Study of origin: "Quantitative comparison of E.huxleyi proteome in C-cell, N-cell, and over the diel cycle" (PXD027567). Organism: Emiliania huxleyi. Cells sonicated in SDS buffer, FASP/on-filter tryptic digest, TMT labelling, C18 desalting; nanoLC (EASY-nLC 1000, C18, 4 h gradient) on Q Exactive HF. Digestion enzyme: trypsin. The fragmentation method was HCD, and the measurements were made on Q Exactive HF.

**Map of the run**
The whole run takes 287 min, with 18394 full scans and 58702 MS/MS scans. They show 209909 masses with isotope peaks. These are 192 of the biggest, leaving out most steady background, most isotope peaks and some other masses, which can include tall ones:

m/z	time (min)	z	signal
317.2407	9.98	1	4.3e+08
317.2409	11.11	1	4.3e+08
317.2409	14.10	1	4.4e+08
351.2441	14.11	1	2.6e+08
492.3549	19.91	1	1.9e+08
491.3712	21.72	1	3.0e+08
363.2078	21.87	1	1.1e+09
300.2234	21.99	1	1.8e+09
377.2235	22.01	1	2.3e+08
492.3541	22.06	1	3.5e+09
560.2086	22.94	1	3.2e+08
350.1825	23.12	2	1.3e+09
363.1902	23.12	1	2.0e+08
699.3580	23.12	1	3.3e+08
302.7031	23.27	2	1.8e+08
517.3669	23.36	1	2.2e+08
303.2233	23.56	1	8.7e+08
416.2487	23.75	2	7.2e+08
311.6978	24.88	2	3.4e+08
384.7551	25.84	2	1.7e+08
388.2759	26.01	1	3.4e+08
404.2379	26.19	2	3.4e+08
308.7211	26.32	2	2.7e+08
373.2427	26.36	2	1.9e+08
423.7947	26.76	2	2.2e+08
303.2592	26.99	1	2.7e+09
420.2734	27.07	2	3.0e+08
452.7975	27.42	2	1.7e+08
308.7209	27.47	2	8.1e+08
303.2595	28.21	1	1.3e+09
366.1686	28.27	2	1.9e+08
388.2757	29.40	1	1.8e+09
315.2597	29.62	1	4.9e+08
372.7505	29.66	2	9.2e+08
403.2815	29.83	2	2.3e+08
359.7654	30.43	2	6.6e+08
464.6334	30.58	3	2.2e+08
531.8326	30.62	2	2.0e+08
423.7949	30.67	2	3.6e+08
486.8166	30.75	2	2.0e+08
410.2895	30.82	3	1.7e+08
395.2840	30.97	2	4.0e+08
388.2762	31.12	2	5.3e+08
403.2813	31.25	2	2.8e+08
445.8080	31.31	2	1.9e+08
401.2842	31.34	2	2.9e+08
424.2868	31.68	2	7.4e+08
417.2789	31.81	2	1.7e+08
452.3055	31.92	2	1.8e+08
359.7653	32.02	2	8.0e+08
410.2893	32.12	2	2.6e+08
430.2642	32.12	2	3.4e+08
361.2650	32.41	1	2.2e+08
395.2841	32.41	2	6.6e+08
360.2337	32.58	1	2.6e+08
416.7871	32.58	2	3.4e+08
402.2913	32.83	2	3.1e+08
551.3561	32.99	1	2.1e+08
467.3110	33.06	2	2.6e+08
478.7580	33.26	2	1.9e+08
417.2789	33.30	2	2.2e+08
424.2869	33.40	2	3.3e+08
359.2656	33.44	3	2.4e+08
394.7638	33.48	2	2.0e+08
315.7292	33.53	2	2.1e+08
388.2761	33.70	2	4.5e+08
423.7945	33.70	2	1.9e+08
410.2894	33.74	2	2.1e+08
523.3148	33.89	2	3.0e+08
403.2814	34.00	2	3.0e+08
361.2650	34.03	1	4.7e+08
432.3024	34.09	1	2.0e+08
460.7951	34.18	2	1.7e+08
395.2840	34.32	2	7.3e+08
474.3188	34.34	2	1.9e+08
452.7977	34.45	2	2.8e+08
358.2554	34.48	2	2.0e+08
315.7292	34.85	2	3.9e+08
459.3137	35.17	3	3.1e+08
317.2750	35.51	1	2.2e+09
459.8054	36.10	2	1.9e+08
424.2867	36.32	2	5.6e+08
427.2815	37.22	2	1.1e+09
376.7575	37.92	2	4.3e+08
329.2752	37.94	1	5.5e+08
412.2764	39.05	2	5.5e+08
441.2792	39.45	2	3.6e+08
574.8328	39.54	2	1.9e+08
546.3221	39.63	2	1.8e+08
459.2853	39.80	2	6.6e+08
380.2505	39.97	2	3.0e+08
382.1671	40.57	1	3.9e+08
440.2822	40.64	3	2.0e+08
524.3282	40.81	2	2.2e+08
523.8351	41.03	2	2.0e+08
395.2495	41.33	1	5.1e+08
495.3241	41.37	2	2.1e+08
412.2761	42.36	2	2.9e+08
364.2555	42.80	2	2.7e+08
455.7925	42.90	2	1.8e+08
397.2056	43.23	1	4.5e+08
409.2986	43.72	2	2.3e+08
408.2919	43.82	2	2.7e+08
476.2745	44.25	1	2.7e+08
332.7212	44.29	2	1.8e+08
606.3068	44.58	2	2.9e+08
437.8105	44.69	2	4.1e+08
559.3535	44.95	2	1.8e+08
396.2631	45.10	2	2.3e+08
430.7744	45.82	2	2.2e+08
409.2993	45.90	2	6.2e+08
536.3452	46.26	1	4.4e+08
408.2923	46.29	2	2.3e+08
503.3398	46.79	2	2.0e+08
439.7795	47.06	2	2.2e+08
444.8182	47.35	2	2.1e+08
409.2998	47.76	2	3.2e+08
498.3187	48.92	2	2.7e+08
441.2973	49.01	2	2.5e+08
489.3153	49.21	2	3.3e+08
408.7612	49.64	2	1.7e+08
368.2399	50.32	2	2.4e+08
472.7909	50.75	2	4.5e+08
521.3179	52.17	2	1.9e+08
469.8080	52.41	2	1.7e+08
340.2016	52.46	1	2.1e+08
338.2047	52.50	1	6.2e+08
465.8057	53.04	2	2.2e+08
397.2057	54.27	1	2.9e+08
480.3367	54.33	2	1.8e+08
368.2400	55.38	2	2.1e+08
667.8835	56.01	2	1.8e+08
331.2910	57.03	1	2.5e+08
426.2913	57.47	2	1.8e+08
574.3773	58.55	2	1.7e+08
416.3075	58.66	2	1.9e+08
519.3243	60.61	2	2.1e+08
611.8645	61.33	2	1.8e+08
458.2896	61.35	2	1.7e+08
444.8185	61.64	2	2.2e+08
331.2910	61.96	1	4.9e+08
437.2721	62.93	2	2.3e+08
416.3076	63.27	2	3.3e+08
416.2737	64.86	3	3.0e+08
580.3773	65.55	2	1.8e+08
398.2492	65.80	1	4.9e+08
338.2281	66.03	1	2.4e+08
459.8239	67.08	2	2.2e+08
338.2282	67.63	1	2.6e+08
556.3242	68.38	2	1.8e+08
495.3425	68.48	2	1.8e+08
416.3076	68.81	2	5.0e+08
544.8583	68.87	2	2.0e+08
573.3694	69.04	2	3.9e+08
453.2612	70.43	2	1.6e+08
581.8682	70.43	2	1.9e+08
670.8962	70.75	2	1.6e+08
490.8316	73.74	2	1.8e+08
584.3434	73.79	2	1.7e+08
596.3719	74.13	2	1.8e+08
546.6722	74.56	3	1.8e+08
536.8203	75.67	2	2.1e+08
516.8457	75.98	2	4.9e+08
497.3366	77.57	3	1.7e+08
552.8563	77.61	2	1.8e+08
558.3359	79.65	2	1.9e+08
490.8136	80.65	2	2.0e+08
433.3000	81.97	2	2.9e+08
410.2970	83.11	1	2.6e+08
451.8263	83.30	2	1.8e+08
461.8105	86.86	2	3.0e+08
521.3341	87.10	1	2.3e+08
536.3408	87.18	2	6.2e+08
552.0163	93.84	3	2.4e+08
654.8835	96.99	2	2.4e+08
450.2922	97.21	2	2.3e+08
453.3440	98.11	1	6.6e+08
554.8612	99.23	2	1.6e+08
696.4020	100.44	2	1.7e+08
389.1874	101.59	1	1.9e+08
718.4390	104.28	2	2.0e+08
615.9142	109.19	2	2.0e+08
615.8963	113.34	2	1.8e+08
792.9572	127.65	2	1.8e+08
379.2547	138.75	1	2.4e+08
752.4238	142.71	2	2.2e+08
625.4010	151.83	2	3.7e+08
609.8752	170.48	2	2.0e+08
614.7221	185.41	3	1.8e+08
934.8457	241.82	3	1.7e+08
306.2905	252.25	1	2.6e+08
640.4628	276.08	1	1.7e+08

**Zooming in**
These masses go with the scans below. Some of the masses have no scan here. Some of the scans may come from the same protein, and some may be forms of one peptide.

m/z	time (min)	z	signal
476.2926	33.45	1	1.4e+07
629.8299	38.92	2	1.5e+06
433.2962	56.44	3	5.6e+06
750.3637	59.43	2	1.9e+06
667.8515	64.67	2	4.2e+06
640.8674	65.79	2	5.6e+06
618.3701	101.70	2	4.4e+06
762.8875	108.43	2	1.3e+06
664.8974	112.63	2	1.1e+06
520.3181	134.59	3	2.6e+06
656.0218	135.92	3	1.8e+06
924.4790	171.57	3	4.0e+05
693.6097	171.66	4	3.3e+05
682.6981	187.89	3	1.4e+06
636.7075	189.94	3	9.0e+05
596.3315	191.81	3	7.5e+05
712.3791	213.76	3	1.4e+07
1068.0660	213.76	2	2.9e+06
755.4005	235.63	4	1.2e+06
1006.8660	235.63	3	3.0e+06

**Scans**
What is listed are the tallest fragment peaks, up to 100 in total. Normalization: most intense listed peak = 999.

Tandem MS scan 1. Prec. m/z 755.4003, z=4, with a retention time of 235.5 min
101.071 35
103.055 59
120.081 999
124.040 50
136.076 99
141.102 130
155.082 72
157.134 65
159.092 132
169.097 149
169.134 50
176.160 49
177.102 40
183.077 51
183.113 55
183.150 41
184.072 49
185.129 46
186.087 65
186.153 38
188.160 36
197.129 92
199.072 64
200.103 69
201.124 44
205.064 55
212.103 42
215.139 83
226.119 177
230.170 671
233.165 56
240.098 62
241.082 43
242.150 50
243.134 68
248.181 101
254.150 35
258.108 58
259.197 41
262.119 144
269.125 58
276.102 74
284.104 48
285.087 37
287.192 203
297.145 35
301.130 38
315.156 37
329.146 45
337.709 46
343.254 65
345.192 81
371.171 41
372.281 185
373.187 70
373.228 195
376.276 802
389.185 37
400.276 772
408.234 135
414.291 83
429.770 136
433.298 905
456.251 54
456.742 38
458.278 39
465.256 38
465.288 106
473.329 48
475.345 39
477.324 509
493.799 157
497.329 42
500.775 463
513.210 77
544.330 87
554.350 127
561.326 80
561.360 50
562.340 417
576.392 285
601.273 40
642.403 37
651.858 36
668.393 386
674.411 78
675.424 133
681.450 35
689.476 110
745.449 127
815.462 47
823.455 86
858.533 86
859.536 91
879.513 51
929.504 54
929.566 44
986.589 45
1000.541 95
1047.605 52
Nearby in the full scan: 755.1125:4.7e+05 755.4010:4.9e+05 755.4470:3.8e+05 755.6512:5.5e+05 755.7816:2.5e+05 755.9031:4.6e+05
Assignments: [(120.081, "Imm-F"), (141.102, "int(PA-CO)"), (155.082, "int(PG)"), (157.134, "int(AL-CO)"), (159.092, "Imm-W"), (169.097, "int(PA)"), (185.129, "int(AL)"), (186.087, "int(NA)"), (215.139, "int(EL-CO)"), (226.119, "int(PAG)"), (230.170, "whole tag"), (242.150, "int(ALG)"), (243.134, "int(EL)"), (259.197, "a1"), (262.119, "int(NF)"), (269.125, "int(PGN)"), (287.192, "b1"), (301.130, "int(NW)"), (372.281, "a2"), (373.187, "int(PAGF)"), (376.276, "y1"), (400.276, "b2"), (433.298, "y2"), (497.329, "b3"), (513.210, "int(NWDP)"), (544.330, "y3-H2O"), (554.350, "b4"), (562.340, "y3"), (601.273, "int(PGNFNA)"), (668.393, "b5"), (675.424, "y4"), (815.462, "b6"), (879.513, "y6"), (929.504, "b7"), (1000.541, "b8"), (1047.605, "y8")]
Suggested sequence: [TMT6plex]-GLPGNFNALGGSELNWDPAGFLEGK[TMT6plex] (high, 99%)

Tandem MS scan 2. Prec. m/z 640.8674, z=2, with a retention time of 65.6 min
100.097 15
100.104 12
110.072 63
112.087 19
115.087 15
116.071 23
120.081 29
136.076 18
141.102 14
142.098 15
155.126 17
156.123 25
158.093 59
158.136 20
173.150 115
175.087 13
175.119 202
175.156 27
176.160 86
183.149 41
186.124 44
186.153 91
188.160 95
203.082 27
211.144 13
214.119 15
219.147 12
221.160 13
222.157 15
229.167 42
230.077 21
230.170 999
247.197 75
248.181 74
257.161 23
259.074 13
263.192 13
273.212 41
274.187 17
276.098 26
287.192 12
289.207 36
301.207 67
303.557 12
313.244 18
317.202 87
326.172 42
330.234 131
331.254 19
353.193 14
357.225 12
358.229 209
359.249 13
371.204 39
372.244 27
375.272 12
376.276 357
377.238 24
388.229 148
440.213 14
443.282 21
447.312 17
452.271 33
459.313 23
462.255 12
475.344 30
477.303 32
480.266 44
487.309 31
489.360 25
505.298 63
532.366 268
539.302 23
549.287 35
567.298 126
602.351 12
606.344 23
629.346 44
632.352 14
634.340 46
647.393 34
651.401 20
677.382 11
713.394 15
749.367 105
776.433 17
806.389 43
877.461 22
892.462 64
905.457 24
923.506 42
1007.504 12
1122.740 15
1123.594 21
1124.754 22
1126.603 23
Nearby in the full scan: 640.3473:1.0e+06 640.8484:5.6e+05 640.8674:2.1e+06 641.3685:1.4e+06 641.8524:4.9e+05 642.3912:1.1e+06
Assignments: [(120.081, "Imm-F"), (230.170, "whole tag"), (330.234, "a1"), (358.229, "b1"), (359.249, "y1-NH3"), (376.276, "y1"), (462.255, "y6^2"), (475.344, "y2"), (477.303, "a2"), (505.298, "b2"), (532.366, "y3"), (606.344, "a3"), (632.352, "precursor-NH3^2"), (634.340, "b3"), (647.393, "y4"), (749.367, "b4"), (776.433, "y5"), (806.389, "b5"), (877.461, "a6"), (905.457, "b6"), (923.506, "y6")]
Suggested sequence: [TMT6plex]-QFEDGVK[TMT6plex] (high, 99%)

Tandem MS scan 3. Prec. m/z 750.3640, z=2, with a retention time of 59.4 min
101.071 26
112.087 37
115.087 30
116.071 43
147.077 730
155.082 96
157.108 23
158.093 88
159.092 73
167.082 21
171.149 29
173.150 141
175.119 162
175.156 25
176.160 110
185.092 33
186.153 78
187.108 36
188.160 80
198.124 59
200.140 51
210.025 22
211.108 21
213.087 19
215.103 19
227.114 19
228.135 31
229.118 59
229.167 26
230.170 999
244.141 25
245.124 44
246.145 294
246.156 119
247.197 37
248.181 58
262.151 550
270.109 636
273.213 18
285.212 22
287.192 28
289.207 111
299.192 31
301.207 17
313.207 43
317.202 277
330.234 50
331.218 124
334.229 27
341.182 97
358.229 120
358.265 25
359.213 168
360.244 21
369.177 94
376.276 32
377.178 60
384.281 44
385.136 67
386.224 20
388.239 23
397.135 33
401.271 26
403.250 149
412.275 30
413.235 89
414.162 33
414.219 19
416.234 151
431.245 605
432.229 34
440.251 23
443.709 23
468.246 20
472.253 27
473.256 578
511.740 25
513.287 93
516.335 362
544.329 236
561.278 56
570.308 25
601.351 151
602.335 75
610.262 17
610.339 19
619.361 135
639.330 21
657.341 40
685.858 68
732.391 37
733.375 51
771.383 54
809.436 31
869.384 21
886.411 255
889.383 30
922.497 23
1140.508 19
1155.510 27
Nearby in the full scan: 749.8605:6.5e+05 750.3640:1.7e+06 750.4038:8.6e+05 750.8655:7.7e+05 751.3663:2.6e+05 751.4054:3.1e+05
Assignments: [(112.087, "Imm-R-NH3"), (157.108, "y1-H2O"), (158.093, "y1-NH3"), (159.092, "Imm-W"), (175.119, "y1"), (230.170, "whole tag"), (244.141, "y2-H2O"), (245.124, "y2-NH3"), (262.151, "y2"), (331.218, "a1"), (359.213, "b1"), (377.178, "y3"), (388.239, "a2"), (416.234, "b2"), (513.287, "b3"), (610.339, "b4"), (889.383, "y8"), (1140.508, "y11")]
Suggested sequence: [TMT6plex]-EGPPPGWGDDSR selected as M+1 (high, 99%)

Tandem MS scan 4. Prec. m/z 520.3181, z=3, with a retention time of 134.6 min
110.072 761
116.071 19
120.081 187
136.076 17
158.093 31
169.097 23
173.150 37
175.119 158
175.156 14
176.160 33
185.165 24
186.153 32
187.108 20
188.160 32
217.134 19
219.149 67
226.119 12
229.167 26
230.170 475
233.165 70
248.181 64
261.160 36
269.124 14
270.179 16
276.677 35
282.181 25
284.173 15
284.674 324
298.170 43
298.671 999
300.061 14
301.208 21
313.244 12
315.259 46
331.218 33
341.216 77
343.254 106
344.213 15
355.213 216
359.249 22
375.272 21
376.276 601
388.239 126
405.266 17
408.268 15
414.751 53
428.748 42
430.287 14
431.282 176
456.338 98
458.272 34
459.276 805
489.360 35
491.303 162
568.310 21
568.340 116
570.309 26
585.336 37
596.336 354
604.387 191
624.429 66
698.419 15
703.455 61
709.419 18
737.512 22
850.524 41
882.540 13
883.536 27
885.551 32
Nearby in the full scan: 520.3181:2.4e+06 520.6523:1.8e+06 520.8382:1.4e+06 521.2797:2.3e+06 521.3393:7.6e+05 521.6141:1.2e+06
Assignments: [(110.072, "Imm-H"), (120.081, "Imm-F"), (230.170, "whole tag"), (233.165, "int(LF-CO)"), (261.160, "int(LF)"), (298.671, "b4^2"), (331.218, "b1"), (355.213, "b5^2"), (359.249, "y1-NH3"), (376.276, "y1"), (388.239, "b2"), (428.748, "b6^2"), (431.282, "a3"), (459.276, "b3"), (491.303, "y2"), (568.340, "a4"), (596.336, "b4"), (604.387, "y3"), (703.455, "y4"), (709.419, "b5"), (850.524, "y5")]
Suggested sequence: [TMT6plex]-TGAHLFVLDK[TMT6plex] (high, 99%)

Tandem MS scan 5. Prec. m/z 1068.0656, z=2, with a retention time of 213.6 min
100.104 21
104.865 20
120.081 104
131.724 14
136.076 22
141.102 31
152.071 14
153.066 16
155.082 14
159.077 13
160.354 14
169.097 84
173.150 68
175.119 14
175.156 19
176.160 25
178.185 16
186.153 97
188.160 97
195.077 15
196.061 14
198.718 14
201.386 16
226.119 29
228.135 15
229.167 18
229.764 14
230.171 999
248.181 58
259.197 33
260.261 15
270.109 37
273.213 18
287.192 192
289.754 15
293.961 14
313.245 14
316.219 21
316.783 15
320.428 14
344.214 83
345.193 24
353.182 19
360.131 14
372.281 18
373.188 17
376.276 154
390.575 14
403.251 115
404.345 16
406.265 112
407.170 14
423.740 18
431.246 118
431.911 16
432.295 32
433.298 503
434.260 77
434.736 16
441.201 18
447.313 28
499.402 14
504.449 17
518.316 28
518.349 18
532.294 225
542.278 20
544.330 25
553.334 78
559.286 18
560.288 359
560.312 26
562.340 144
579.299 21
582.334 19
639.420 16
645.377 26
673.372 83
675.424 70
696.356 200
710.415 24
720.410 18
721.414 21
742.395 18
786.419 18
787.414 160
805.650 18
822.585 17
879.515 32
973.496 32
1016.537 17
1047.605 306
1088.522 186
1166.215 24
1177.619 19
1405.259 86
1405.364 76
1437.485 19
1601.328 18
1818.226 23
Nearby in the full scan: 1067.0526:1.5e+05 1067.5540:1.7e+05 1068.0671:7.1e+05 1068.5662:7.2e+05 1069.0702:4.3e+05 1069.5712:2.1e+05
Relative to scan 1, the neutral mass is about 883.46 Da lighter. Shared peaks include scan 1's b1, y1, y2, y3, y4, y6 and y8.
Assignments: [(120.081, "Imm-F"), (141.102, "int(PA-CO)"), (169.097, "int(PA)"), (226.119, "int(PAG)"), (228.135, "int(LN)"), (230.171, "whole tag"), (259.197, "a1"), (287.192, "b1"), (316.219, "a2"), (344.214, "b2"), (373.188, "int(PAGF)"), (376.276, "y1"), (403.251, "a3"), (431.246, "b3"), (433.298, "y2"), (532.294, "a4"), (542.278, "b4-H2O"), (544.330, "y3-H2O"), (560.288, "b4"), (562.340, "y3"), (645.377, "a5"), (673.372, "b5"), (675.424, "y4"), (787.414, "b6"), (879.515, "y6"), (973.496, "b7"), (1047.605, "y8"), (1088.522, "b8")]
Suggested sequence: [TMT6plex]-GGSELNWDPAGFLEGK[TMT6plex] (high, 99%)

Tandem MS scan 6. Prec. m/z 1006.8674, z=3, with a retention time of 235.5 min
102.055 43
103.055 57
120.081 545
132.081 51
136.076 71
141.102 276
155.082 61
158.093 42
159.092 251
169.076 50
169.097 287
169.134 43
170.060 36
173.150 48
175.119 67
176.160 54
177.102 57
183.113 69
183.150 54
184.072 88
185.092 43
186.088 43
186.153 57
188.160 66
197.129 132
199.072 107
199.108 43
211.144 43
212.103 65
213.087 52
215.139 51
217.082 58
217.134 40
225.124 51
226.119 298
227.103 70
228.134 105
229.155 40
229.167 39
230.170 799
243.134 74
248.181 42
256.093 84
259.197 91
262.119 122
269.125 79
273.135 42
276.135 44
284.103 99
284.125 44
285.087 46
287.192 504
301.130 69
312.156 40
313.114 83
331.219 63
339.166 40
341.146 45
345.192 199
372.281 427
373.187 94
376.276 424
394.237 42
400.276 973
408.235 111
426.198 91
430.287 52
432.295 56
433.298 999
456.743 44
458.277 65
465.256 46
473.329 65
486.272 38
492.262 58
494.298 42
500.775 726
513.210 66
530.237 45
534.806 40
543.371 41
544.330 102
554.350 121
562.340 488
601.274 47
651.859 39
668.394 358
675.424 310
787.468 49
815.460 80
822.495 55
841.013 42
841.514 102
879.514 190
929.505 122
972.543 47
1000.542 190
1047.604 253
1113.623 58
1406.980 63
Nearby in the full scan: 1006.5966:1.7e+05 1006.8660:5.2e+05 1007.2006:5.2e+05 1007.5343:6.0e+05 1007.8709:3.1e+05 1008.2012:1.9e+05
Same neutral mass as scan 1, in a different charge state and at about the same time. Shared peaks include that scan's b7, b8, y1, y2, y3, y4, y6 and y8.
Assignments: [(102.055, "Imm-E"), (120.081, "Imm-F"), (141.102, "int(PA-CO)"), (155.082, "int(PG)"), (158.093, "int(NA-CO)"), (159.092, "Imm-W"), (169.097, "int(PA)"), (183.150, "int(LP-CO)"), (185.092, "int(DP-CO)"), (186.088, "int(NA)"), (199.072, "int(SE-H2O)"), (211.144, "int(LP)"), (213.087, "int(DP)"), (215.139, "int(EL-CO)"), (217.082, "int(SE)"), (225.124, "int(EL-H2O)"), (226.119, "int(PAG)"), (228.134, "int(LN)"), (230.170, "whole tag"), (243.134, "int(EL)"), (259.197, "a1"), (262.119, "int(NF)"), (269.125, "int(PGN)"), (273.135, "int(NW-CO)"), (276.135, "int(AGF)"), (284.125, "int(DPA)"), (287.192, "b1"), (301.130, "int(NW)"), (341.146, "int(DPAG)"), (372.281, "a2"), (373.187, "int(PAGF)"), (376.276, "y1"), (400.276, "b2"), (433.298, "y2"), (486.272, "int(PAGFL)"), (513.210, "int(NWDP)"), (530.237, "int(PGNFN)"), (544.330, "y3-H2O"), (554.350, "b4"), (562.340, "y3"), (601.274, "int(PGNFNA)"), (668.394, "b5"), (675.424, "y4"), (787.468, "a6"), (815.460, "b6"), (822.495, "y5"), (879.514, "y6"), (929.505, "b7"), (972.543, "a8"), (1000.542, "b8"), (1047.604, "y8"), (1113.623, "b9")]
Suggested sequence: [TMT6plex]-GLPGNFNALGGSELNWDPAGFLEGK[TMT6plex] (high, 99%)

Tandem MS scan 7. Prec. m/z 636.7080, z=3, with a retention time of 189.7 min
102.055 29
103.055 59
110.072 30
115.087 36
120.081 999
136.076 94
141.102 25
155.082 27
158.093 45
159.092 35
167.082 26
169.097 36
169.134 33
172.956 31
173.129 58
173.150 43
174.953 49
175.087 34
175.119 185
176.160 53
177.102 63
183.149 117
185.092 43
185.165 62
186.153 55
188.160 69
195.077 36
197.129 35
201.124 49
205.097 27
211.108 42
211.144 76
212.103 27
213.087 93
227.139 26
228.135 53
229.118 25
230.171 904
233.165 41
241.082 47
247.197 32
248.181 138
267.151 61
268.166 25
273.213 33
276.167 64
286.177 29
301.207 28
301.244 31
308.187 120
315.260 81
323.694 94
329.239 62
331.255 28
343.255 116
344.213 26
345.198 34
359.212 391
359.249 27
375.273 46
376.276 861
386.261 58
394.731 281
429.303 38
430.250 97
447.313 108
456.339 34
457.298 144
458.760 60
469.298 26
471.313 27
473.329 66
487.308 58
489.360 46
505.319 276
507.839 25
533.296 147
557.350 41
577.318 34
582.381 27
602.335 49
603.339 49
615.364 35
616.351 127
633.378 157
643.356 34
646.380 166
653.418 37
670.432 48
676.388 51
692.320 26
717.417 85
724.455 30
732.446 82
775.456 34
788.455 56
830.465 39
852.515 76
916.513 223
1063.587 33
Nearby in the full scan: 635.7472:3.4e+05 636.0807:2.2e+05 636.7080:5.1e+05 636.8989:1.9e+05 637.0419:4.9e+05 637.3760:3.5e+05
Assignments: [(102.055, "Imm-E"), (120.081, "Imm-F"), (230.171, "whole tag"), (301.244, "a1"), (308.187, "y3-H2O^2"), (329.239, "b1"), (359.249, "y1-NH3"), (376.276, "y1"), (386.261, "b2"), (469.298, "b3-CH4SO"), (487.308, "y2-H2O"), (505.319, "y2"), (533.296, "b3"), (582.381, "b4-CH4SO"), (615.364, "y3-H2O"), (616.351, "y3-NH3"), (633.378, "y3"), (646.380, "b4"), (653.418, "b5-CH4SO"), (717.417, "b5"), (724.455, "b6-CH4SO"), (732.446, "y4"), (788.455, "b6"), (852.515, "b8-CH4SO"), (916.513, "b8"), (1063.587, "b9")]
Suggested sequence: [TMT6plex]-VGM[Oxidation]LAAAGFLVQEK[TMT6plex] (high, 99%)

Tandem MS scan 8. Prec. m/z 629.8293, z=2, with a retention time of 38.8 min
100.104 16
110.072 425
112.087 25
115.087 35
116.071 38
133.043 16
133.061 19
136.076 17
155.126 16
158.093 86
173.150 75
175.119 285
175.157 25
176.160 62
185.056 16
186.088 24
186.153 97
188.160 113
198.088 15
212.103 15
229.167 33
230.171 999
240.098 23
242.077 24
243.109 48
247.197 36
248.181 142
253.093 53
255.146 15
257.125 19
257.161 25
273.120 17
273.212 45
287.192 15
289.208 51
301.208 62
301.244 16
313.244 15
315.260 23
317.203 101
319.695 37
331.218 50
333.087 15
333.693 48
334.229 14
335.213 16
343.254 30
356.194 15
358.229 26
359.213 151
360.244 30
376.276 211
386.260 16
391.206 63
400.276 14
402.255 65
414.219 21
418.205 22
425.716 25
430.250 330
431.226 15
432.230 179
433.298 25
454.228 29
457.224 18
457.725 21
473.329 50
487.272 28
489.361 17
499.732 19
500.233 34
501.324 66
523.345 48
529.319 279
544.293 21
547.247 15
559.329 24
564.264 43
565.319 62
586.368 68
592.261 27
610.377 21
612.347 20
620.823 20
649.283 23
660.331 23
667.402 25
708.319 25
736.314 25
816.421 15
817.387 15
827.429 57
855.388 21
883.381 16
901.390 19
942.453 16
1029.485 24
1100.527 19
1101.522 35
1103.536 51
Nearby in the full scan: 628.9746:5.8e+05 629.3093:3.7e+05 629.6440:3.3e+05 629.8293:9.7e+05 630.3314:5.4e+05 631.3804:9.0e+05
Assignments: [(133.043, "Imm-C(cam)"), (230.171, "whole tag"), (289.208, "a1"), (317.203, "b1"), (376.276, "y1"), (414.219, "y5^2"), (432.230, "b2"), (523.345, "y2"), (564.264, "a3"), (592.261, "b3"), (610.377, "y3"), (620.823, "precursor-H2O^2"), (649.283, "b4"), (667.402, "y4"), (708.319, "a5"), (736.314, "b5"), (827.429, "y5"), (855.388, "a6"), (883.381, "b6"), (942.453, "y6")]
Suggested sequence: [TMT6plex]-SDC[Carbamidomethyl]GSFK[TMT6plex] (fairly high, 90%)

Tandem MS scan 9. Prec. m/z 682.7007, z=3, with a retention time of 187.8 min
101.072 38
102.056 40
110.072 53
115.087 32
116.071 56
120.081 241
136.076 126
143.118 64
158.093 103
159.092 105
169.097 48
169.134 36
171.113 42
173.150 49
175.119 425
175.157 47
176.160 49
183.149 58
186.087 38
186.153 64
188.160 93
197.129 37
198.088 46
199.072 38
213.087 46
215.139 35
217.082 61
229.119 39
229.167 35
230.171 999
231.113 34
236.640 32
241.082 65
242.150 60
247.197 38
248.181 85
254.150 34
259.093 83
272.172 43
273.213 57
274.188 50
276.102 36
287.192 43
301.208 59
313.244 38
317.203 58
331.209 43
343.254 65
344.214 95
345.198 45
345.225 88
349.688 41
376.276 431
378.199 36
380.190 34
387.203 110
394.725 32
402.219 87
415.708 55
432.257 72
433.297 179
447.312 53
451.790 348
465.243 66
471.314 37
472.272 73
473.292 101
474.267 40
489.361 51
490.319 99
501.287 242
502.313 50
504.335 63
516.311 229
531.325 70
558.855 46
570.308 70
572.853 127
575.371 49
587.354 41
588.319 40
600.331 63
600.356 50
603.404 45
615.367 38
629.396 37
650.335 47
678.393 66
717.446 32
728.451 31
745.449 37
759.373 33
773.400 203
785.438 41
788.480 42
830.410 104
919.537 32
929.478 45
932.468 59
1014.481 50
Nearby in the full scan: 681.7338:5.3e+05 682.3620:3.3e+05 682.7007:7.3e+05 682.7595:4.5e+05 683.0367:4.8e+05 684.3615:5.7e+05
Assignments: [(102.056, "Imm-E"), (230.171, "whole tag"), (376.276, "y1"), (433.297, "y2"), (473.292, "a3"), (501.287, "b3"), (504.335, "y3"), (575.371, "y4"), (600.331, "y11-NH3^2"), (717.446, "y6"), (759.373, "b5"), (773.400, "y14^2"), (788.480, "y7"), (830.410, "b6"), (929.478, "b7")]
Suggested sequence: [TMT6plex]-EAAEEAVEEAAAAAAGK[TMT6plex] (fairly high, 95%)

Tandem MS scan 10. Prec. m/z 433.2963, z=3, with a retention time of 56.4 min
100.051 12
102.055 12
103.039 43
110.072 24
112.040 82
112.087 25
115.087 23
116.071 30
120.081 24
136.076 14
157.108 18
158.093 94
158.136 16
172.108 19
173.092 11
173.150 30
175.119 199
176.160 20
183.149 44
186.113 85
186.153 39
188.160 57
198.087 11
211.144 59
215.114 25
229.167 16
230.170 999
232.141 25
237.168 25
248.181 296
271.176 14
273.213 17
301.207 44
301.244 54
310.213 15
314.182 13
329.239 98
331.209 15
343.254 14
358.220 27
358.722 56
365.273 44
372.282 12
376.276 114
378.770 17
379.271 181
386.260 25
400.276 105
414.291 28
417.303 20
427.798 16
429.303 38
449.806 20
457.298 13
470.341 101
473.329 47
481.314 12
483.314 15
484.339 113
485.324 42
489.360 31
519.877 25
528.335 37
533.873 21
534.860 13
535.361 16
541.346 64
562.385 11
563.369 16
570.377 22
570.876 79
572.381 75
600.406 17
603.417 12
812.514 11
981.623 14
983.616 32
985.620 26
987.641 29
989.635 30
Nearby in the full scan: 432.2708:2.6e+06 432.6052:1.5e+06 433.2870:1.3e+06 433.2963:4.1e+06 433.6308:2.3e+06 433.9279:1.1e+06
Assignments: [(112.087, "Imm-R-NH3"), (157.108, "y1-H2O"), (158.093, "y1-NH3"), (175.119, "y1"), (215.114, "y2-NH3"), (230.170, "whole tag"), (232.141, "y2"), (271.176, "y5^2"), (301.244, "a1"), (310.213, "int(PLV)"), (314.182, "y3-NH3"), (329.239, "b1"), (331.209, "y3"), (372.282, "a2"), (379.271, "b3^2"), (400.276, "b2"), (427.798, "b4^2"), (449.806, "y6^2"), (484.339, "b5^2"), (485.324, "y7^2"), (533.873, "b6^2"), (541.346, "y5"), (562.385, "b7^2")]
Suggested sequence: [TMT6plex]-VAK[TMT6plex]PLVGR (high, 99%)

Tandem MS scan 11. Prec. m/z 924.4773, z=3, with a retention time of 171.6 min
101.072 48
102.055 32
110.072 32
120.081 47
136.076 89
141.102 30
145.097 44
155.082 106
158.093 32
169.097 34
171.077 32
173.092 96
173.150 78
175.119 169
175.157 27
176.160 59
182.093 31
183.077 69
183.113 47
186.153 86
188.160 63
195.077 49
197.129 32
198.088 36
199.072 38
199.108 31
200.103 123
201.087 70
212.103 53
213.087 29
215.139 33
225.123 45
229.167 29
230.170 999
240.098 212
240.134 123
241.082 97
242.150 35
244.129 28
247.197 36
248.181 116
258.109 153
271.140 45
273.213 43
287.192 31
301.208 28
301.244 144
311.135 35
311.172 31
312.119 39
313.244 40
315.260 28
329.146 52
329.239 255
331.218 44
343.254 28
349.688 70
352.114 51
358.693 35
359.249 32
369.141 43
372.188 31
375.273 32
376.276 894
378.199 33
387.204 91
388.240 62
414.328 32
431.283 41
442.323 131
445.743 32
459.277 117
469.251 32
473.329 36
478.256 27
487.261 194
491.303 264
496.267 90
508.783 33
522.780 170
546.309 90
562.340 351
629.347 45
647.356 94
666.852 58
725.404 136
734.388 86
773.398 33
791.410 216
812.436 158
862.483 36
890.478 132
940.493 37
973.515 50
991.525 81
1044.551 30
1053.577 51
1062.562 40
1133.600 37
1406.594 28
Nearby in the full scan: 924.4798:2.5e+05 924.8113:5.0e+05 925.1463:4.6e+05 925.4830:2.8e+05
Assignments: [(101.072, "Imm-Q"), (102.055, "Imm-E"), (136.076, "Imm-Y"), (230.170, "whole tag"), (244.129, "int(SGV)"), (271.140, "int(AAQ)"), (311.135, "int(QAE-H2O)"), (329.146, "int(QAE)"), (331.218, "b1"), (359.249, "y1-NH3"), (372.188, "int(TAAQ)"), (376.276, "y1"), (388.240, "b2"), (431.283, "a3"), (459.277, "b3"), (491.303, "y2"), (546.309, "b4"), (562.340, "y3"), (629.347, "b5-H2O"), (647.356, "b5"), (725.404, "y4"), (734.388, "b6"), (773.398, "b7-H2O"), (791.410, "b7"), (812.436, "y5"), (862.483, "a8"), (890.478, "b8"), (940.493, "y6"), (973.515, "b9-H2O"), (991.525, "b9"), (1044.551, "b10-H2O"), (1053.577, "y7"), (1062.562, "b10"), (1133.600, "b11")]
Suggested sequence: [TMT6plex]-TGASTSGVTAAQAEQELQSYADK[TMT6plex] (high, 99%)

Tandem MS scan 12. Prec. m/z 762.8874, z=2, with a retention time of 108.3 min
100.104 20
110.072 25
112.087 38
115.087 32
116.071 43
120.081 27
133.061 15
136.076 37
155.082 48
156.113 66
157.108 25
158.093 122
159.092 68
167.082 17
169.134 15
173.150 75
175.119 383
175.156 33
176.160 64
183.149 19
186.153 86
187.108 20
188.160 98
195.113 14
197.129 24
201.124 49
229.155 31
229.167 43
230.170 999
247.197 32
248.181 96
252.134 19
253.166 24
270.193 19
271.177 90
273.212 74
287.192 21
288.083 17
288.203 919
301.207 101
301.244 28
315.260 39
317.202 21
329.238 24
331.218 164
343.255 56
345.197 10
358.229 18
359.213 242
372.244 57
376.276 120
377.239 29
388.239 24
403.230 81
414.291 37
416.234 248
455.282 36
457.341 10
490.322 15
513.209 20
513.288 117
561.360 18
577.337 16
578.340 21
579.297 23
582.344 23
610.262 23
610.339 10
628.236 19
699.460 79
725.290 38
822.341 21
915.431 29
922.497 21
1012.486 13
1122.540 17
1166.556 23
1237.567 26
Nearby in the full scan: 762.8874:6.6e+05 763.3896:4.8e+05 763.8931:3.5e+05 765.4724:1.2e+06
Assignments: [(112.087, "Imm-R-NH3"), (155.082, "int(GP)"), (157.108, "y1-H2O"), (158.093, "y1-NH3"), (159.092, "Imm-W"), (175.119, "y1"), (195.113, "int(PP)"), (230.170, "whole tag"), (252.134, "int(GPP)"), (270.193, "y2-H2O"), (271.177, "y2-NH3"), (288.083, "int(GDD)"), (288.203, "y2"), (331.218, "a1"), (359.213, "b1"), (388.239, "a2"), (403.230, "y3"), (416.234, "b2"), (513.209, "int(PGWGD)"), (513.288, "b3"), (582.344, "a4"), (610.262, "int(PPGWGD)"), (610.339, "b4"), (628.236, "int(PGWGDD)"), (915.431, "y8"), (1012.486, "y9"), (1122.540, "b9"), (1166.556, "y11"), (1237.567, "b10")]
Suggested sequence: [TMT6plex]-EGPPPGWGDDLR (high, 99%)

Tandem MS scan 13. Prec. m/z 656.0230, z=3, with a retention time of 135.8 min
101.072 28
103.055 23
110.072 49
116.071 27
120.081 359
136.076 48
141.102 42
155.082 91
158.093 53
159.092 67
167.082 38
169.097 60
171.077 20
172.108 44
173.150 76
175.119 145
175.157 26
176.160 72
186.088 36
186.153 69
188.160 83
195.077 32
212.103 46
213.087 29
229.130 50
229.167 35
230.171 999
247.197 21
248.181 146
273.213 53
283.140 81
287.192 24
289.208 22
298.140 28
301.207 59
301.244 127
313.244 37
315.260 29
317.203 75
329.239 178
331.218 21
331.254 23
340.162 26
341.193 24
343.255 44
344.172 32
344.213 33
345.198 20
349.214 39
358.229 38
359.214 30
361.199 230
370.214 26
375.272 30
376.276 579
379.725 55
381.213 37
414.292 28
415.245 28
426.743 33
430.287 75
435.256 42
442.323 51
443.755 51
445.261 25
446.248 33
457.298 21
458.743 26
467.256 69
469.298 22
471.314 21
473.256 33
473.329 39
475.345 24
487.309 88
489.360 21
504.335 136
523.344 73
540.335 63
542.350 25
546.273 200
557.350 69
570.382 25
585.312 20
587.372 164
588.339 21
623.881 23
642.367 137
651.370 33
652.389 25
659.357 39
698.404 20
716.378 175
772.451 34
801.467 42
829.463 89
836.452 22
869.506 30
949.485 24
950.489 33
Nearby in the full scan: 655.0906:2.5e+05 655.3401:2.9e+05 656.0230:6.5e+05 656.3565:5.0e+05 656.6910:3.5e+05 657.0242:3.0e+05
Assignments: [(101.072, "Imm-Q"), (120.081, "Imm-F"), (212.103, "int(GPG)"), (230.171, "whole tag"), (283.140, "int(PGQ)"), (289.208, "a1"), (317.203, "b1"), (340.162, "int(GPGQ)"), (376.276, "y1"), (435.256, "y6-CH4SO^2"), (458.743, "y6-NH3^2"), (467.256, "y6^2"), (487.309, "y2-NH3"), (504.335, "y2"), (546.273, "b4"), (587.372, "y3-CH4SO"), (651.370, "y3"), (659.357, "b5"), (716.378, "b6"), (772.451, "y5-CH4SO"), (801.467, "a7"), (829.463, "b7"), (836.452, "y5"), (869.506, "y6-CH4SO")]
Suggested sequence: [TMT6plex]-SGGDLGLFGPGQM[Oxidation]QK[TMT6plex] (fairly high, 95%)

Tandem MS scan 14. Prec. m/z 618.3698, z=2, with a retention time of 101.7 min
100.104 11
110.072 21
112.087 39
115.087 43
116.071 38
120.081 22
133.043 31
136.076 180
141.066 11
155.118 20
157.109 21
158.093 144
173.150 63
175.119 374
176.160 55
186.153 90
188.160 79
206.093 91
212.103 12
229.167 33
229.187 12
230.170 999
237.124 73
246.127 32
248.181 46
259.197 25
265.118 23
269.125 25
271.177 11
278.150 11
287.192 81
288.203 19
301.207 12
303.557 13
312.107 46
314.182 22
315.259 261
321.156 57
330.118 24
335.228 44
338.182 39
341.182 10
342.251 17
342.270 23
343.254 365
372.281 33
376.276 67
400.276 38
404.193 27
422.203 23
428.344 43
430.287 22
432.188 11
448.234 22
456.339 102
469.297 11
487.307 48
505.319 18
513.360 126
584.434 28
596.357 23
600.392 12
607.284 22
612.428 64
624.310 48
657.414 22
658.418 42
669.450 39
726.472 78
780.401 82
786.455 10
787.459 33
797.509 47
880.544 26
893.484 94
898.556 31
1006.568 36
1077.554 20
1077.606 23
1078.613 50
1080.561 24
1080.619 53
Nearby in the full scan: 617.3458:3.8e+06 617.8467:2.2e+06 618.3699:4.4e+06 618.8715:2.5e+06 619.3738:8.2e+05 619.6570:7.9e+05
Assignments: [(112.087, "Imm-R-NH3"), (136.076, "Imm-Y"), (157.109, "y1-H2O"), (158.093, "y1-NH3"), (175.119, "y1"), (230.170, "whole tag"), (237.124, "int(TY-CO)"), (265.118, "int(TY)"), (315.259, "a1"), (321.156, "y2-NH3"), (338.182, "y2"), (343.254, "b1"), (422.203, "y3-NH3"), (428.344, "a2"), (456.339, "b2"), (513.360, "b3"), (584.434, "a4"), (607.284, "y6-NH3"), (612.428, "b4"), (624.310, "y6"), (669.450, "b5"), (726.472, "b6"), (780.401, "y8"), (797.509, "b7"), (880.544, "b8-H2O"), (893.484, "y9"), (898.556, "b8")]
Suggested sequence: [TMT6plex]-LIGVGGATYR (high, 99%)
Probably mixed in: [TMT6plex]-GISLGEC[Carbamidomethyl]IR, charge 2, m/z 617.35; its peaks: y2 288.203, b2 400.276, y3 448.234, b3 487.307, b4 600.392, b5 657.414, b6 786.455

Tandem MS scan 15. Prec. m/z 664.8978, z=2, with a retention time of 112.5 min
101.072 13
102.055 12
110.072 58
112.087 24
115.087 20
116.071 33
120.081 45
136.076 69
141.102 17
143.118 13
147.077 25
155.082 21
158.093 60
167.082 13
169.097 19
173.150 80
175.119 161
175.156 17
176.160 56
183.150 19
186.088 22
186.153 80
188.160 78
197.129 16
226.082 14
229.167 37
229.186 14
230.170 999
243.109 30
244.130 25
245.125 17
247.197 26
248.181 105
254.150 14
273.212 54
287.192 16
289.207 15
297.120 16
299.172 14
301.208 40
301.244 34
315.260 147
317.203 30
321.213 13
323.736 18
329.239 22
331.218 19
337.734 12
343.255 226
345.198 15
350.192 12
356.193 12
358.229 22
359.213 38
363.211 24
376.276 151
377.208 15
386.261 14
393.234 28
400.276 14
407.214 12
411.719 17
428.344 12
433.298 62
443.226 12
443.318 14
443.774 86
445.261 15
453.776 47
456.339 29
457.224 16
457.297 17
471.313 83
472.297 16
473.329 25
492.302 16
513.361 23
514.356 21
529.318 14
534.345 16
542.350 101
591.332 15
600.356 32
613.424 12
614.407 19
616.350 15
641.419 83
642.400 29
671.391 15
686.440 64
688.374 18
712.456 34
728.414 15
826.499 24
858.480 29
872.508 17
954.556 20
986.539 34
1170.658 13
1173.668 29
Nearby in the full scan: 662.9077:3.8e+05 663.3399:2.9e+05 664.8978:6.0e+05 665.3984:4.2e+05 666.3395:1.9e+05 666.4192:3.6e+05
Assignments: [(101.072, "Imm-Q"), (112.087, "Imm-R-NH3"), (158.093, "y1-NH3"), (175.119, "y1"), (230.170, "whole tag"), (245.125, "y2-NH3"), (299.172, "int(QAV)"), (315.260, "a1"), (343.255, "b1"), (356.193, "int(NQL)"), (443.226, "int(NQLS)"), (443.318, "a2"), (471.313, "b2"), (514.356, "a3"), (542.350, "b3"), (613.424, "a4"), (641.419, "b4"), (688.374, "y6"), (712.456, "b5"), (826.499, "b6"), (858.480, "y8"), (954.556, "b7"), (986.539, "y9")]
Suggested sequence: [TMT6plex]-LQAVANQLSR (high, 99%)

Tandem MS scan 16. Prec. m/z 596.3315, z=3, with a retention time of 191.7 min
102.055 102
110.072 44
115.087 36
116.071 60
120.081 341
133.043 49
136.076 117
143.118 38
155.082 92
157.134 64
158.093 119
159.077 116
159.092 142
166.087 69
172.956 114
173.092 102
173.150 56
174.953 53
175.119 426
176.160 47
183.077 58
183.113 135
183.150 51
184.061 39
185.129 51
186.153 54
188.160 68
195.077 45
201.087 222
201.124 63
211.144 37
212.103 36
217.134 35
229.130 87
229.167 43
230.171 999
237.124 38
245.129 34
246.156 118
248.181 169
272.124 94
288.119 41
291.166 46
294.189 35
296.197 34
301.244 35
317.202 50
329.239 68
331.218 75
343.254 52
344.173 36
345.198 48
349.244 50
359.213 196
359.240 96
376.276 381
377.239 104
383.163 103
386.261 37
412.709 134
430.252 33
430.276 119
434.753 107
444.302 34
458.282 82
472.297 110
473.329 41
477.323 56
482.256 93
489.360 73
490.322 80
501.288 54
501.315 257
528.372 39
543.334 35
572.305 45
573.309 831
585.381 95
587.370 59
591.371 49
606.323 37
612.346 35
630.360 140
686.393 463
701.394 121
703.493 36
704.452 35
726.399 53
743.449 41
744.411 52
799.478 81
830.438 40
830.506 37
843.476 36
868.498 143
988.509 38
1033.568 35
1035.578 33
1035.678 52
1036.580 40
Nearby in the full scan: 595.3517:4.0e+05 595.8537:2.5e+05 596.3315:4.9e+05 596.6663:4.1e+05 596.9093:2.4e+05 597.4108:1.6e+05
Assignments: [(102.055, "Imm-E"), (158.093, "y1-NH3"), (175.119, "y1"), (229.130, "y2-NH3"), (230.171, "whole tag"), (246.156, "y2"), (272.124, "int(AEA)"), (288.119, "int(SAE)"), (331.218, "a1"), (359.213, "b1"), (359.240, "y3"), (430.276, "y4"), (458.282, "b2"), (501.315, "y5"), (573.309, "b3"), (612.346, "y6-H2O"), (630.360, "y6"), (686.393, "b4"), (701.394, "y7"), (799.478, "b5"), (830.438, "y8"), (868.498, "b6-H2O"), (988.509, "y10")]
Suggested sequence: [TMT6plex]-EVDILSAEAEAAIAR (high, 99%)

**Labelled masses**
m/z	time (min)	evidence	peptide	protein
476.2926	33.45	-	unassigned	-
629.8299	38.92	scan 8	[TMT6plex]-SDC[Carbamidomethyl]GSFK[TMT6plex]	Peptidyl-prolyl cis-trans isomerase (R1DRG6)
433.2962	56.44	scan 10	[TMT6plex]-VAK[TMT6plex]PLVGR	K Homology domain-containing protein (R1CUX5)
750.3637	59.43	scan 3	[TMT6plex]-EGPPPGWGDDSR selected as M+1	K Homology domain-containing protein (R1CUX5)
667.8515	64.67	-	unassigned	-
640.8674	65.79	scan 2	[TMT6plex]-QFEDGVK[TMT6plex]	Peptidyl-prolyl cis-trans isomerase (R1DRG6)
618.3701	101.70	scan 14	[TMT6plex]-LIGVGGATYR	K Homology domain-containing protein (R1CUX5)
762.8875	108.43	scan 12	[TMT6plex]-EGPPPGWGDDLR	K Homology domain-containing protein (R1CUX5)
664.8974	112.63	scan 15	[TMT6plex]-LQAVANQLSR	Fungal lipase-type domain-containing protein (R1EJD3)
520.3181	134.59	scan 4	[TMT6plex]-TGAHLFVLDK[TMT6plex]	K Homology domain-containing protein (R1CUX5)
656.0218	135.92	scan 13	[TMT6plex]-SGGDLGLFGPGQM[Oxidation]QK[TMT6plex]	Peptidyl-prolyl cis-trans isomerase (R1DRG6)
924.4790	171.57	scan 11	[TMT6plex]-TGASTSGVTAAQAEQELQSYADK[TMT6plex]	Peptidyl-prolyl cis-trans isomerase (R1DRG6)
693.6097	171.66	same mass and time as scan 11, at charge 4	[TMT6plex]-TGASTSGVTAAQAEQELQSYADK[TMT6plex]	Peptidyl-prolyl cis-trans isomerase (R1DRG6)
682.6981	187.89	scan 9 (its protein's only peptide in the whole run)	[TMT6plex]-EAAEEAVEEAAAAAAGK[TMT6plex]	Uncharacterized protein (A0A7S3RTJ5) (rests on one peptide)
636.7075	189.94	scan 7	[TMT6plex]-VGM[Oxidation]LAAAGFLVQEK[TMT6plex]	a variant or close relative of Lhcf75
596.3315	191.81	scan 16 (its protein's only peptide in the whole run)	[TMT6plex]-EVDILSAEAEAAIAR	Band 7 domain-containing protein (A0A7S3T6A1) (rests on one peptide)
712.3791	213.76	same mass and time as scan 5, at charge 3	[TMT6plex]-GGSELNWDPAGFLEGK[TMT6plex]	Lhcf75
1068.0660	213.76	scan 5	[TMT6plex]-GGSELNWDPAGFLEGK[TMT6plex]	Lhcf75
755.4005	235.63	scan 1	[TMT6plex]-GLPGNFNALGGSELNWDPAGFLEGK[TMT6plex]	Lhcf75
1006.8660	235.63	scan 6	[TMT6plex]-GLPGNFNALGGSELNWDPAGFLEGK[TMT6plex]	Lhcf75

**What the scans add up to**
- Scans 1, 5, 6 and 7: 3 peptides of Light harvesting protein (Lhcf75, R1EFU9) or of its close relatives.
- Scans 2, 8, 11 and 13: 4 peptides of Peptidyl-prolyl cis-trans isomerase (EMIHUDRAFT_78573, R1DRG6). These scans cover residues 24-46 and 65-93 of its 117 residues.
- Scans 3, 4, 10, 12 and 14: 5 peptides of K Homology domain-containing protein (EMIHUDRAFT_219461, R1CUX5). These scans cover residues 228-245, 251-272 and 368-379 of its 532 residues.